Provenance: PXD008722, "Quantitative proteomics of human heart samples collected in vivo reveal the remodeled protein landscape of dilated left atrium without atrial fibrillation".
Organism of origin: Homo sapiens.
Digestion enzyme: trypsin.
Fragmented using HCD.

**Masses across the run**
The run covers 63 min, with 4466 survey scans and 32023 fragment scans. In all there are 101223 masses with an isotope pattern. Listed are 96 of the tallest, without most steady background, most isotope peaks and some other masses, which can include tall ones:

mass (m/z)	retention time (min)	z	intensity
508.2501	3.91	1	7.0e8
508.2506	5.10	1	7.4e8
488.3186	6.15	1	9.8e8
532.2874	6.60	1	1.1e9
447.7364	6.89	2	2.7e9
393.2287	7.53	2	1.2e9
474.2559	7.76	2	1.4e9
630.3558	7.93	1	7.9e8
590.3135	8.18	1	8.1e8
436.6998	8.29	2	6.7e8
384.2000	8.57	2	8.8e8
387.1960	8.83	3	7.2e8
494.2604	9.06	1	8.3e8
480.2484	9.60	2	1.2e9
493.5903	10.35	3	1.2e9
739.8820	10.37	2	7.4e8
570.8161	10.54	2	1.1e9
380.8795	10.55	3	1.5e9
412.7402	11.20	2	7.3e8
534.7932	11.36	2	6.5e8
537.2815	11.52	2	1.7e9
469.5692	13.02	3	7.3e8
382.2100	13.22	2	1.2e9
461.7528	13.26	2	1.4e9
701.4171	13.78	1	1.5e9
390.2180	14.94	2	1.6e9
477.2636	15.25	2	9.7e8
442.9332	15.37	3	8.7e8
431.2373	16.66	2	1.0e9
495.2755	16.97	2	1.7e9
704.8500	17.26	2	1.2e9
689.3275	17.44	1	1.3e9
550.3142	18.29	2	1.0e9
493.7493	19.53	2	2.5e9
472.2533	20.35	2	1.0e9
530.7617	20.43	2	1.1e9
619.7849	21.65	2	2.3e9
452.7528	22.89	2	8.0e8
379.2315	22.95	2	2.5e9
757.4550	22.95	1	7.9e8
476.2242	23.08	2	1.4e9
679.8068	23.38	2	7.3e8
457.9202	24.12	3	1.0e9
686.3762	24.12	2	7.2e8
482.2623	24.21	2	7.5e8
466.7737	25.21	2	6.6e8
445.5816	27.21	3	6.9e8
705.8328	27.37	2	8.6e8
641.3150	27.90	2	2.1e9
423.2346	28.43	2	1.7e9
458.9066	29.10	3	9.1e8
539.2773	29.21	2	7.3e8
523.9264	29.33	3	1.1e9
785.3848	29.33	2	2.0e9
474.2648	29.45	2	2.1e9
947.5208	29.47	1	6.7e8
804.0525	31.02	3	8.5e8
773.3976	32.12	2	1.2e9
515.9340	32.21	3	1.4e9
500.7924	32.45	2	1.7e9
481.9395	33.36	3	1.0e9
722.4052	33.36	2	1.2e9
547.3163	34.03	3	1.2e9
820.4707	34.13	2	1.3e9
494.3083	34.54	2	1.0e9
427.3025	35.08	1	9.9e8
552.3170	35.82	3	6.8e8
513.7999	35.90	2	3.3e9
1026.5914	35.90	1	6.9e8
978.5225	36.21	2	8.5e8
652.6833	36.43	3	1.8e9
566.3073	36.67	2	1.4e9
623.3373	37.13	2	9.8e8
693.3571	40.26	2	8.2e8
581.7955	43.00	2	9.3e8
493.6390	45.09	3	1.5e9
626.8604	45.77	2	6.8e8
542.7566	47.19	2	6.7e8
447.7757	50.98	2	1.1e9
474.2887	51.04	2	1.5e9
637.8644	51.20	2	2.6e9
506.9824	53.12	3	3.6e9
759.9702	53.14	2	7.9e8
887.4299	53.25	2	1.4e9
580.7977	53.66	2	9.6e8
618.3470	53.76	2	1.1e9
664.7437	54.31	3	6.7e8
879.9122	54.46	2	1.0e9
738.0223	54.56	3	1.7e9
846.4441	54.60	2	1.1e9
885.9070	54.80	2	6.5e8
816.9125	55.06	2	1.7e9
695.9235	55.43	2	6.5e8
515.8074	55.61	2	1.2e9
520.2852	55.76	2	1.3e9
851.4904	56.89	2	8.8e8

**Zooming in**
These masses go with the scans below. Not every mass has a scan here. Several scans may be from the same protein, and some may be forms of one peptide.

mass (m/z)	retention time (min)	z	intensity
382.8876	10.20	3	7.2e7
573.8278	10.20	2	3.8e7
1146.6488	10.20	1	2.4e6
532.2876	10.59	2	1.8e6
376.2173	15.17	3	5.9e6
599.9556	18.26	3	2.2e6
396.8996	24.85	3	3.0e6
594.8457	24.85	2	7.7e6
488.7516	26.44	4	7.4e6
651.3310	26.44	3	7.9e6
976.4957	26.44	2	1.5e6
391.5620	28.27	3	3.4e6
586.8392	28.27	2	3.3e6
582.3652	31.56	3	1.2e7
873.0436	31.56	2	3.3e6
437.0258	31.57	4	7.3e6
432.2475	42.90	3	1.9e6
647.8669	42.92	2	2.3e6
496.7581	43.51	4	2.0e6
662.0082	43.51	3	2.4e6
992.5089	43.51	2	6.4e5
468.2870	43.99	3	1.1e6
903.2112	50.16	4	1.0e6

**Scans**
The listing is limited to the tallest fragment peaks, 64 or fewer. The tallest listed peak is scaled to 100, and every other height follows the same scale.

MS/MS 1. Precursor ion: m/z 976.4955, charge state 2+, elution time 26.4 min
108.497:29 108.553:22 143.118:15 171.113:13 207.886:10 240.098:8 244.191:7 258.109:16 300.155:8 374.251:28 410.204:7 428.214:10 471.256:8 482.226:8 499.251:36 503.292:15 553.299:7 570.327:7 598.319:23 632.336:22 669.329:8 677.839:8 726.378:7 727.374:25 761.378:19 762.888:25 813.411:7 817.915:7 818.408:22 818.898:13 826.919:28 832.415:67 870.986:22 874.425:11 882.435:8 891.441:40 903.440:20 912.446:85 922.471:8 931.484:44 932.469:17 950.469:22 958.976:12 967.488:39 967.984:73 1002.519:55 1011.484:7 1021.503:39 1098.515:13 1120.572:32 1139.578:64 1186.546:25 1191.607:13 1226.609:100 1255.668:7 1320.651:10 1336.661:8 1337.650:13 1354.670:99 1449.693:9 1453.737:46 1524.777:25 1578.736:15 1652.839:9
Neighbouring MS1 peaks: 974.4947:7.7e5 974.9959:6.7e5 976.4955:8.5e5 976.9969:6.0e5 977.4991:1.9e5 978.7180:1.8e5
Marked peaks: y3 +ARK at 374.251, y4 +E at 503.292, y5 +E at 632.336, y6 +E at 761.378, y7 +A at 832.415, y8 +V at 931.484, y9 +A at 1002.519, y10 +H at 1139.578, y11 +S at 1226.609, y12 +Q at 1354.670, y12(2+) at 677.839, y13 +V at 1453.737, y13(2+) at 727.374, y14 +A at 1524.777, y14(2+) at 762.888, y15 +Q at 1652.839, y15(2+) at 826.919, y16(2+) +E at 891.441, b2 +GI at 171.113, b3 +E at 300.155, b4 +Q at 428.214, b5 +A at 499.251, b6 +V at 598.319, b7 +Q at 726.378, b8 +S at 813.411, b9 +H at 950.469, b10 +A at 1021.503, b11 +V at 1120.572, b12 +A at 1191.607, b13 +E at 1320.651, b14 +E at 1449.693, b15 +E at 1578.736, b17(2+) +AR at 903.440, y12-H2O at 1336.661, y12-NH3 at 1337.650, y12-NH3(2+) at 669.329, y15-H2O(2+) at 817.915, y15-NH3(2+) at 818.408, y16-H2O(2+) at 882.435, b4-H2O at 410.204, b5-NH3 at 482.226, a2 at 143.118, a5 at 471.256, a6 at 570.327, a9 at 922.471, precursor-H2O(2+) at 967.488, precursor-NH3(2+) at 967.984, internal EQ-H2O at 240.098, internal EQ at 258.109
Candidates:
* GIEQAVQSHAVAEEEARK (99%)

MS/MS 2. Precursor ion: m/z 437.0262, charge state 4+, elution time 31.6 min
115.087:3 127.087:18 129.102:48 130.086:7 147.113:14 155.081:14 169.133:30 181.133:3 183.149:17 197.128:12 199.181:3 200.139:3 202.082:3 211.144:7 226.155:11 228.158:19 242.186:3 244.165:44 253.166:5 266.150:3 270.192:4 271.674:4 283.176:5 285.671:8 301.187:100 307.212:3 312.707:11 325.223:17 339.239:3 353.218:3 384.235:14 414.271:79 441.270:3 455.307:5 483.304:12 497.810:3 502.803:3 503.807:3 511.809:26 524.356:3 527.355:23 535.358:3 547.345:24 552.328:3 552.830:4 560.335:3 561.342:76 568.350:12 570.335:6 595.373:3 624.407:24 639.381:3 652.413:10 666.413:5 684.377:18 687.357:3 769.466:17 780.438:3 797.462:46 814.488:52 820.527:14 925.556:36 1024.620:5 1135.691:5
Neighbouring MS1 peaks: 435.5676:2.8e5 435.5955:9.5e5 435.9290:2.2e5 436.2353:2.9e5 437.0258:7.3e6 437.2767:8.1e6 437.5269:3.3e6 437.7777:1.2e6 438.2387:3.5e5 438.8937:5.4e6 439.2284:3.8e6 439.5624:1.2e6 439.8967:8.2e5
Marked peaks: y1 +K at 147.113, y2 +P at 244.165, y3 +G at 301.187, y4 +I at 414.271, y5 +L at 527.355, y6 +P at 624.407, y6(2+) at 312.707, y8 +PV at 820.527, b2 +LR at 270.192, b3 +N at 384.235, b4 +V at 483.304, b5 +S at 570.335, b5(2+) at 285.671, b6 +N at 684.377, b7 +L at 797.462, b8 +K at 925.556, b9(2+) +P at 511.809, b10(2+) +V at 561.342, b12(2+) +PL at 666.413, y1-H2O at 129.102, y1-NH3 at 130.086, y2-H2O at 226.155, y3-H2O at 283.176, b2-NH3 at 253.166, b2-NH3(2+) at 127.087, b5-H2O at 552.328, b7-NH3 at 780.438, b9-H2O(2+) at 502.803, b10-NH3(2+) at 552.830, a4 at 455.307, a7 at 769.466, internal GP at 155.081, internal PV-CO at 169.133, internal PL-CO at 183.149, internal PV at 197.128, internal SN at 202.082, internal PL at 211.144, internal LK at 242.186, internal KPV at 325.223, internal LKP at 339.239
Candidates:
* LRNVSNLKPVPLIGPK (99%)

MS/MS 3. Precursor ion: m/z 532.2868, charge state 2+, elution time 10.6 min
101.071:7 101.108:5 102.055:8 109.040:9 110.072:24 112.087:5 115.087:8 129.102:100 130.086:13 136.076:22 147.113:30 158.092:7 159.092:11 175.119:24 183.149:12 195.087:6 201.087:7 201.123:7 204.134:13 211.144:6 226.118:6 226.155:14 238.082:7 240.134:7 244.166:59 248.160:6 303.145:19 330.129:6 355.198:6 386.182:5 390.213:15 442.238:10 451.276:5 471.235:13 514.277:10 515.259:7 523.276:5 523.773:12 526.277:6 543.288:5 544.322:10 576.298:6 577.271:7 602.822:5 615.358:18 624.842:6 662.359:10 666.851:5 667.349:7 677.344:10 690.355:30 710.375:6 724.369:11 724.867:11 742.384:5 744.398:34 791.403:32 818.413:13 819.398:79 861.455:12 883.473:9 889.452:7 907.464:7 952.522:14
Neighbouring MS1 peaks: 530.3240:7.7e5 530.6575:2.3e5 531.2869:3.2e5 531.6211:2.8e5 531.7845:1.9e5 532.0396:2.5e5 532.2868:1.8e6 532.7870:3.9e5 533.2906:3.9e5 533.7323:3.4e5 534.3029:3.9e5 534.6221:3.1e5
Marked peaks: y1 +R at 175.119, y5 at 544.322, y6 +A at 615.358, y7 +E at 744.398, b5 at 577.271, b6 +I at 690.355, b7 +Q at 818.413, b8 +A at 889.452, y1-NH3 at 158.092, y8-NH3 at 883.473, y8-NH3(2+) at 442.238, b2-NH3 at 303.145, a6 at 662.359, a8 at 861.455, precursor-H2O(2+) at 523.276, precursor-NH3(2+) at 523.773, immonium Q at 101.071, immonium E at 102.055, immonium R-NH3 at 112.087, immonium Y at 136.076
Candidates:
* YREAGIQAR (99%)

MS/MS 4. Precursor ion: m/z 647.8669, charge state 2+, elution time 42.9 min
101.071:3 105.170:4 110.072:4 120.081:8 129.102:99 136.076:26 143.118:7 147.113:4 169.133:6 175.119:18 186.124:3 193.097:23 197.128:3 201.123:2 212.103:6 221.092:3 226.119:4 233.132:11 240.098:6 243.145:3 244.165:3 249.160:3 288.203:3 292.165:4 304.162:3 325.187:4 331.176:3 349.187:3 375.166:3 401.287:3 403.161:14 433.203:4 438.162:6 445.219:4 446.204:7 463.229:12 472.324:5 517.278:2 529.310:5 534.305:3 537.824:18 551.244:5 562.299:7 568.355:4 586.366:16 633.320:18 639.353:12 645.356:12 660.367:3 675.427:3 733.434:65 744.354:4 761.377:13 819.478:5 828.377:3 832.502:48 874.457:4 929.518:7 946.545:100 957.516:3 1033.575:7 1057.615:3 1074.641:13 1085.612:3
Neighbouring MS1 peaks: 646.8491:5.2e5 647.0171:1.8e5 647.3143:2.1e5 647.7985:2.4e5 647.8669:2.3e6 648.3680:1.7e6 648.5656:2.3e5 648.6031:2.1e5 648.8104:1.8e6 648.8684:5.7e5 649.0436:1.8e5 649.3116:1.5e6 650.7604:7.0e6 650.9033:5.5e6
Marked peaks: y1 +R at 175.119, y2 +I at 288.203, y3 +L at 401.287, y4 +A at 472.324, y5 +N at 586.366, y6 +F at 733.434, y7 +V at 832.502, y8 +N at 946.545, y9 +K at 1074.641, y9(2+) at 537.824, b2 +GY at 221.092, b3 +K at 349.187, b4 +N at 463.229, b5 +V at 562.299, y8-NH3 at 929.518, y9-NH3 at 1057.615, y9-NH3(2+) at 529.310, b3-H2O at 331.176, b4-H2O at 445.219, b4-NH3 at 446.204, a2 at 193.097, a5 at 534.305, precursor-NH3(2+) at 639.353, internal KN at 243.145, internal YK at 292.165, immonium F at 120.081, immonium Y at 136.076
Candidates:
* GYKNVFNALIR (99%)

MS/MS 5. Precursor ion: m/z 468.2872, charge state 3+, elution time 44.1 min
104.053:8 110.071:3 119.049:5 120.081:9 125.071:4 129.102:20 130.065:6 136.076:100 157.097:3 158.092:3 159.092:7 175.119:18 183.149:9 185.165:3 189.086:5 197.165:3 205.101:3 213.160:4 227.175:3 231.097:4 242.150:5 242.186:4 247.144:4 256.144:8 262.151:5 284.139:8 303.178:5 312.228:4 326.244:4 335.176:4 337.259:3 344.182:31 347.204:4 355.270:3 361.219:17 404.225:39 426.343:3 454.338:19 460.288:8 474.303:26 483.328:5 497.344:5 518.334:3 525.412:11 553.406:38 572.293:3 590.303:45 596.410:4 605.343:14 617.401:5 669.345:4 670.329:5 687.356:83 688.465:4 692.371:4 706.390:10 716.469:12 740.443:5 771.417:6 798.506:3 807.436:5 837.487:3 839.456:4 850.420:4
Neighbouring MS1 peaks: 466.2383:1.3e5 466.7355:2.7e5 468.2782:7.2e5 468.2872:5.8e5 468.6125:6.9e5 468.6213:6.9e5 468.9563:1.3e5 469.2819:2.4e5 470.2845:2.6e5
Marked peaks: y1 +R at 175.119, y2 +S at 262.151, y3 +V at 361.219, y4 +L at 474.303, y5 +M at 605.343, y5(2+) at 303.178, y6 +T at 706.390, y7 +T at 807.436, y7(2+) at 404.225, b2 +LK at 242.186, b5 +GAI at 483.328, b6 +L at 596.410, b8 +TT at 798.506, y1-NH3 at 158.092, internal GAI at 242.150, immonium M at 104.053
Candidates:
* LKGAILTTMLVSR (99%)

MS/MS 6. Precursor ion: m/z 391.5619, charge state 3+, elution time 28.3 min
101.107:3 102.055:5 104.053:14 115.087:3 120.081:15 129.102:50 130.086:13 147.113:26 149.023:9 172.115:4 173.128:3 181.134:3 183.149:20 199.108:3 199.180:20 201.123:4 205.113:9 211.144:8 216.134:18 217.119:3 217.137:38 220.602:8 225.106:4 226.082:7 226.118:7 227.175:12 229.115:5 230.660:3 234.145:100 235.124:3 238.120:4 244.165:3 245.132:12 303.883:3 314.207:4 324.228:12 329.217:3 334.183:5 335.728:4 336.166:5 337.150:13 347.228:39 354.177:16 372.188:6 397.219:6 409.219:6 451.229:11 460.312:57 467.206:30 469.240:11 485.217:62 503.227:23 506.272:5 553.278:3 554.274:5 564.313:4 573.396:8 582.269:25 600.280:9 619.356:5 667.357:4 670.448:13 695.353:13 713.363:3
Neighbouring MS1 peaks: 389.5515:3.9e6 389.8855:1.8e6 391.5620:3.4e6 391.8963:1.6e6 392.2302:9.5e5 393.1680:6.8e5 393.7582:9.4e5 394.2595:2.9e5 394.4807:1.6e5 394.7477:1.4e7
Marked peaks: y1 +K at 147.113, y2 +S at 234.145, y3 +I at 347.228, y4 +L at 460.312, y4(2+) at 230.660, y5 +I at 573.396, y6 +P at 670.448, y6(2+) at 335.728, b3 +ENK at 372.188, b4 +M at 503.227, b5 +P at 600.280, b6 +I at 713.363, y1-H2O at 129.102, y1-NH3 at 130.086, y2-H2O at 216.134, y2-NH3 at 217.119, y3-H2O at 329.217, b2-H2O at 226.082, b3-H2O at 354.177, b4-H2O at 485.217, b5-H2O at 582.269, b6-H2O at 695.353, a1 at 102.055, internal IS-CO at 173.128, internal PI-CO at 183.149, internal IL-CO at 199.180, internal IS at 201.123, internal PI at 211.144, internal IL at 227.175, internal LIS at 314.207, internal PIL at 324.228, immonium K at 101.107, immonium M at 104.053
Candidates:
* ENKMPILISK (99%)

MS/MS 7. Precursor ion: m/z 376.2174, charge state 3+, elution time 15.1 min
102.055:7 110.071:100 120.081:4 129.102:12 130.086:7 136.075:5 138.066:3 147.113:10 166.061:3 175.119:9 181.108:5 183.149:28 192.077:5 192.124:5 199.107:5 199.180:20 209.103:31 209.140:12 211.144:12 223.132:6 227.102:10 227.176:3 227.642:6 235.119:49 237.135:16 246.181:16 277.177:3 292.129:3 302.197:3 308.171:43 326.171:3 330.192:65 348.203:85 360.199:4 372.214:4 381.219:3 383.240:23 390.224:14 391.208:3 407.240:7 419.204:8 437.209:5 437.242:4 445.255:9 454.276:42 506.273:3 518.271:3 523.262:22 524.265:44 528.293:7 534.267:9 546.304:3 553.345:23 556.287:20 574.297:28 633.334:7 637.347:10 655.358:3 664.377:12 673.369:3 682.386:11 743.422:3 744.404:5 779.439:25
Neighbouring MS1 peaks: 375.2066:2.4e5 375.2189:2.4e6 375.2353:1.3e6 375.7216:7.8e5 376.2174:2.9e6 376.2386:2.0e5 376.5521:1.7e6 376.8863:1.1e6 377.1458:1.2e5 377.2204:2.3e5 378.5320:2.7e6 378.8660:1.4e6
Marked peaks: y1 +K at 147.113, y2 +V at 246.181, y3 +H at 383.240, y3(2+) at 192.124, y4 +A at 454.276, y4(2+) at 227.642, y5 +V at 553.345, y5(2+) at 277.177, y6 +E at 682.386, y7 +P at 779.439, y7(2+) at 390.224, b2 +HP at 235.119, b3 +L at 348.203, b4 +P at 445.255, b4(2+) at 223.132, b5 +E at 574.297, b6 +V at 673.369, b7 +A at 744.404, y1-H2O at 129.102, y1-NH3 at 130.086, y6-H2O at 664.377, y7-H2O(2+) at 381.219, b3-H2O at 330.192, b5-H2O at 556.287, b6-H2O at 655.358, a5 at 546.304, internal AH-CO at 181.108, internal PL-CO at 183.149, internal PE-CO at 199.107, internal AH at 209.103, internal HV-CO at 209.140, internal PL at 211.144, internal PE at 227.102, internal HV at 237.135, internal VAH at 308.171, internal PEV at 326.171, internal VAHV at 407.240, internal PLPE at 437.242, internal PEVAH at 534.267, internal PEVAHV at 633.334, immonium E at 102.055, immonium H at 110.071
Candidates:
* HPLPEVAHVK (99%)

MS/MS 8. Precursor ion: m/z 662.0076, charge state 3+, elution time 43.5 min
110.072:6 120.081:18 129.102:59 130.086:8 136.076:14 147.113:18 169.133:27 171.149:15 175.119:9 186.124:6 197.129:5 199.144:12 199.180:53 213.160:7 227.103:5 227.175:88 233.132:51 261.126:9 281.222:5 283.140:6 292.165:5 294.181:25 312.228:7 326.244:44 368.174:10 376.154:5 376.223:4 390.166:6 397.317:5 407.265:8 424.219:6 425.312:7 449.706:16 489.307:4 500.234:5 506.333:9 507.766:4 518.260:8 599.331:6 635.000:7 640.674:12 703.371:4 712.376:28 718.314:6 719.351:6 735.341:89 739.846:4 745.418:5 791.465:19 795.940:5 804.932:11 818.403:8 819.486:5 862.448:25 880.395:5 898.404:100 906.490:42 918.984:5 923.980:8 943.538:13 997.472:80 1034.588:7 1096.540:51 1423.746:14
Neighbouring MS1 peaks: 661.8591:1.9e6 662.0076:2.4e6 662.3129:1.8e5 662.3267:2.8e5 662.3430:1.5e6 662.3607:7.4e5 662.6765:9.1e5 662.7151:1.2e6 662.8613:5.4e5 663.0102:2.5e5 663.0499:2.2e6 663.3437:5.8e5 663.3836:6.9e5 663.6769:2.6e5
Marked peaks: y1 +K at 147.113, y2 +F at 294.181, y3 +L at 407.265, y4 +V at 506.333, y7 +GLD at 791.465, y8 +N[+0.9840] at 906.490, y9 +K at 1034.588, y10(2+) +Y at 599.331, y12 +PE at 1423.746, y12(2+) at 712.376, y14(2+) +GK at 804.932, y15(2+) +D at 862.448, y16(2+) +I at 918.984, b2 +M[+15.9949]I at 261.126, b3 +D at 376.154, b13(2+) at 739.846, y1-H2O at 129.102, y1-NH3 at 130.086, y4-NH3 at 489.307, y12-H2O(2+) at 703.371, b2-CH4SO at 197.129, a2 at 233.132, precursor-CH4SO(3+) at 640.674, internal PEY at 390.166, internal KPEY at 518.260, immonium F at 120.081, immonium Y at 136.076
Candidates:
* M[+15.9949]IDGKPEYKN[+0.9840]GLDVLFK (99%)

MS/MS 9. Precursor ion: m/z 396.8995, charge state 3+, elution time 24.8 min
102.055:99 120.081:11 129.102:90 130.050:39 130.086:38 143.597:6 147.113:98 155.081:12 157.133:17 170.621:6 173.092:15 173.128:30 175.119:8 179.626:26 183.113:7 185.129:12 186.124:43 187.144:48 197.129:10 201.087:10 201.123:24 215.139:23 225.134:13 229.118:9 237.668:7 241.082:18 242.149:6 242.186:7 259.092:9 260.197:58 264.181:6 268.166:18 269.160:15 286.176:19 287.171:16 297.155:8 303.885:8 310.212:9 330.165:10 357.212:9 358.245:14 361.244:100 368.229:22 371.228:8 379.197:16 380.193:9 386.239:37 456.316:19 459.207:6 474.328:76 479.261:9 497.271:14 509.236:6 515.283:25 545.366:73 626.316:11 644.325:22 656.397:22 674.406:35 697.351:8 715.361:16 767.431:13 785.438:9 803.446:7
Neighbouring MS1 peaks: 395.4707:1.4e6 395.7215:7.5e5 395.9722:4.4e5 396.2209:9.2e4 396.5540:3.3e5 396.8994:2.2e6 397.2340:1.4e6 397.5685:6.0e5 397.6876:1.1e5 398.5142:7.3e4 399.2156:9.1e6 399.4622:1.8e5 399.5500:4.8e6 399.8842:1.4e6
Marked peaks: y1 +K at 147.113, y2 +I at 260.197, y3 +T at 361.244, y4 +L at 474.328, y4(2+) at 237.668, y5 +A at 545.366, y6 +E at 674.406, y7 +E at 803.446, b2 +GK at 186.124, b3 +T at 287.171, b4 +V at 386.239, b5 +E at 515.283, b6 +E at 644.325, b7 +A at 715.361, y1-H2O at 129.102, y1-NH3 at 130.086, y2-H2O at 242.186, y4-H2O at 456.316, y5-H2O(2+) at 264.181, y6-H2O at 656.397, y7-H2O at 785.438, b3-H2O at 269.160, b4-H2O at 368.229, b5-H2O at 497.271, b6-H2O at 626.316, b7-H2O at 697.351, a4 at 358.245, internal AL-CO at 157.133, internal EA-CO at 173.092, internal TV-CO at 173.128, internal TV-H2O at 183.113, internal AL at 185.129, internal LT-CO at 187.144, internal LT-H2O at 197.129, internal EA at 201.087, internal TV at 201.123, internal LT at 215.139, internal VE at 229.118, internal EE-H2O at 241.082, internal EE at 259.092, internal ALT-H2O at 268.166, internal ALT at 286.176, internal TVE at 330.165, internal TVEE at 459.207, immonium E at 102.055
Candidates:
* GKTVEEALTIK (99%)

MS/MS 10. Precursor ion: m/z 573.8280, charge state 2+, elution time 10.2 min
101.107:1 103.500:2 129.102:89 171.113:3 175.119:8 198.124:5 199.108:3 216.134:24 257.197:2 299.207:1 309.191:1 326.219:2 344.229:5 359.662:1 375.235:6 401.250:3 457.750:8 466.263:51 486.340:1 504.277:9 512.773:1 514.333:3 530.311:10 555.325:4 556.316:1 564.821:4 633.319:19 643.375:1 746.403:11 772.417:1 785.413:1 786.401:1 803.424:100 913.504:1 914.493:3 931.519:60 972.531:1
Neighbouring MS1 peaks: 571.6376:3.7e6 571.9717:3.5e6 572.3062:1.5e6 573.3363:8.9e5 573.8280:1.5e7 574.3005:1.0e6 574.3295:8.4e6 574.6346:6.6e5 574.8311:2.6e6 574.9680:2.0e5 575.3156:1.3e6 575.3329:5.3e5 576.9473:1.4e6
Marked peaks: y1 +R at 175.119, y3 +SL at 375.235, y4 +E at 504.277, y5 +E at 633.319, y6 +I at 746.403, y7 +G at 803.424, y8 +K at 931.519, y8(2+) at 466.263, y9(2+) +K at 530.311, b2 +SK at 216.134, b3 +K at 344.229, b4 +G at 401.250, b5 +I at 514.333, b6 +E at 643.375, b7 +E at 772.417, b9 +SL at 972.531, y7-H2O at 785.413, y7-NH3 at 786.401, y8-H2O at 913.504, y8-NH3 at 914.493, y8-NH3(2+) at 457.750, b2-H2O at 198.124, b2-NH3 at 199.108, b3-H2O at 326.219, a5 at 486.340, precursor-H2O(2+) at 564.821, internal GI at 171.113, internal KK at 257.197, internal KGI at 299.207, immonium K at 101.107
Candidates:
* SKKGIEESLR (99%)

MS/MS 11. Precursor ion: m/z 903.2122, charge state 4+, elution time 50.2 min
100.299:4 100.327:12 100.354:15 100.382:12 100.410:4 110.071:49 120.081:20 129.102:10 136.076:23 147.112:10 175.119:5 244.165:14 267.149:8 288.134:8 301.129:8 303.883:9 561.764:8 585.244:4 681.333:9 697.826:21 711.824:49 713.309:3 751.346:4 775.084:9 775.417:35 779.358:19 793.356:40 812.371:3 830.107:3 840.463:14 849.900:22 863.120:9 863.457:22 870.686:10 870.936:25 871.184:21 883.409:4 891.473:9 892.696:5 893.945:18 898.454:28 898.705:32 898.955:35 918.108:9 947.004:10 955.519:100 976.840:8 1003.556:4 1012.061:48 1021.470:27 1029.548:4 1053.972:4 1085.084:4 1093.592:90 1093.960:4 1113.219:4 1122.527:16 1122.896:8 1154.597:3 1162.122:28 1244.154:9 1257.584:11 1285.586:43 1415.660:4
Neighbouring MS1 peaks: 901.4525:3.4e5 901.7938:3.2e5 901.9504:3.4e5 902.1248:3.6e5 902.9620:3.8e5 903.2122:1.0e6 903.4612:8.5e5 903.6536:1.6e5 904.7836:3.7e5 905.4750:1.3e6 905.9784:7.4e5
Marked peaks: y1 +K at 147.112, y2 +P at 244.165, y15(2+) at 955.519, y16(2+) +L at 1012.061, y17(2+) +Y at 1093.592, y18(2+) +H at 1162.122, y18(3+) at 775.084, y20(3+) +TY at 863.120, b5 at 681.333, b8 +PQD at 1021.470, b9 +T at 1122.527, b9(2+) at 561.764, b10 +Y at 1285.586, b11(2+) +H at 711.824, b12(2+) +Y at 793.356, b13(2+) +L at 849.900, y1-H2O at 129.102, y15-NH3(2+) at 947.004, y16-NH3(2+) at 1003.556, y17-NH3(2+) at 1085.084, a2 at 267.149, a10 at 1257.584, precursor-NH3(4+) at 898.454, internal YH at 301.129, immonium H at 110.071, immonium F at 120.081, immonium Y at 136.076, y18(3+)+i at 775.417, y20(3+)+i at 863.457, precursor-NH3(4+)+i at 898.705, precursor-NH3(4+)+2i at 898.955
Candidates:
* FFTREPQDTYHYLPFSLPHRRPHFFFPK at M+2 (90%)

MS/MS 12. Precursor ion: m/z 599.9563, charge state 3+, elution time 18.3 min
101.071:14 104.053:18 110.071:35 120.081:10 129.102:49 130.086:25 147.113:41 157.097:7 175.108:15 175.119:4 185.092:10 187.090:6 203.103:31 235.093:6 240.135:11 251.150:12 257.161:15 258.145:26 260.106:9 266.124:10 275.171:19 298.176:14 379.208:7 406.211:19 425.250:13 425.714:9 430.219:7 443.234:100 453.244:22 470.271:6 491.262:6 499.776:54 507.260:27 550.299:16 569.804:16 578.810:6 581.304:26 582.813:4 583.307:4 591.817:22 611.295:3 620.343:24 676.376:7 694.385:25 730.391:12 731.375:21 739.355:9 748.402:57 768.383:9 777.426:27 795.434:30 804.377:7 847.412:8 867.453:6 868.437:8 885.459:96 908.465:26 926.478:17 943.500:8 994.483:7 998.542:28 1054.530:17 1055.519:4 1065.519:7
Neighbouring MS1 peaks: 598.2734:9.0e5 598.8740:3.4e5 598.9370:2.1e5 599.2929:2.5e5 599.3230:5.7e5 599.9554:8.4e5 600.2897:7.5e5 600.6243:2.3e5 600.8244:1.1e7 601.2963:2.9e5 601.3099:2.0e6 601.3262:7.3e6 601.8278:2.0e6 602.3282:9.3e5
Marked peaks: y1 +K at 147.113, y7 at 847.412, y8 +F at 994.483, y9 +A at 1065.519, y13(2+) at 768.383, b7 at 804.377, y1-H2O at 129.102, y1-NH3 at 130.086, b3-H2O(2+) at 187.090, a2 at 235.093, immonium Q at 101.071, immonium M at 104.053, immonium F at 120.081
Candidates:
* MMKENVAFEQEKEGK (65%)

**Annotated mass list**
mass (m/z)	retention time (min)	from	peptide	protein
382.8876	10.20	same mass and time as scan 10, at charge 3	SKKGIEESLR	HADH
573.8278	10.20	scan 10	SKKGIEESLR	HADH
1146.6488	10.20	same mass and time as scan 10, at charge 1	SKKGIEESLR	HADH
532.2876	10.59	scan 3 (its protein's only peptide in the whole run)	YREAGIQAR	CC2D1B (rests on one peptide)
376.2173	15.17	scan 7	HPLPEVAHVK	COX4I1
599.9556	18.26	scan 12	MMKENVAFEQEKEGK (uncertain)	LACTB, if the peptide is right
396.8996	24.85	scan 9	GKTVEEALTIK	ISCU
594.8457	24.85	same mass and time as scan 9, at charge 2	GKTVEEALTIK	ISCU
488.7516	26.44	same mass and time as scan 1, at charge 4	GIEQAVQSHAVAEEEARK	IMMT
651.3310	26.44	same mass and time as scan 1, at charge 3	GIEQAVQSHAVAEEEARK	IMMT
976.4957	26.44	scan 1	GIEQAVQSHAVAEEEARK	IMMT
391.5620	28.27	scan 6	ENKMPILISK	SNTA1 (or a close relative)
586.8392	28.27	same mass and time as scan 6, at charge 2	ENKMPILISK	SNTA1 (or a close relative)
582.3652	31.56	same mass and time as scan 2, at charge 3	LRNVSNLKPVPLIGPK	SCCPDH
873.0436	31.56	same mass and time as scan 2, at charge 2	LRNVSNLKPVPLIGPK	SCCPDH
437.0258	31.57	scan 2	LRNVSNLKPVPLIGPK	SCCPDH
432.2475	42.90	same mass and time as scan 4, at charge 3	GYKNVFNALIR	SLC25A11
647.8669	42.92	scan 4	GYKNVFNALIR	SLC25A11
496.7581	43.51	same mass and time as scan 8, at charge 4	M[+15.9949]IDGKPEYKN[+0.9840]GLDVLFK	SLC25A11
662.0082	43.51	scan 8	M[+15.9949]IDGKPEYKN[+0.9840]GLDVLFK	SLC25A11
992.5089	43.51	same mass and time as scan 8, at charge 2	M[+15.9949]IDGKPEYKN[+0.9840]GLDVLFK	SLC25A11
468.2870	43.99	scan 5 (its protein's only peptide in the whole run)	LKGAILTTMLVSR	CAMK2G (rests on one peptide)
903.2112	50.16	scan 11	FFTREPQDTYHYLPFSLPHRRPHFFFPK at M+2	CLU

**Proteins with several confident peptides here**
- Scans 4 and 8: 2 peptides of Mitochondrial 2-oxoglutarate/malate carrier protein (SLC25A11, Q02978). These scans cover residues 160-170 and 252-268 of its 314 residues.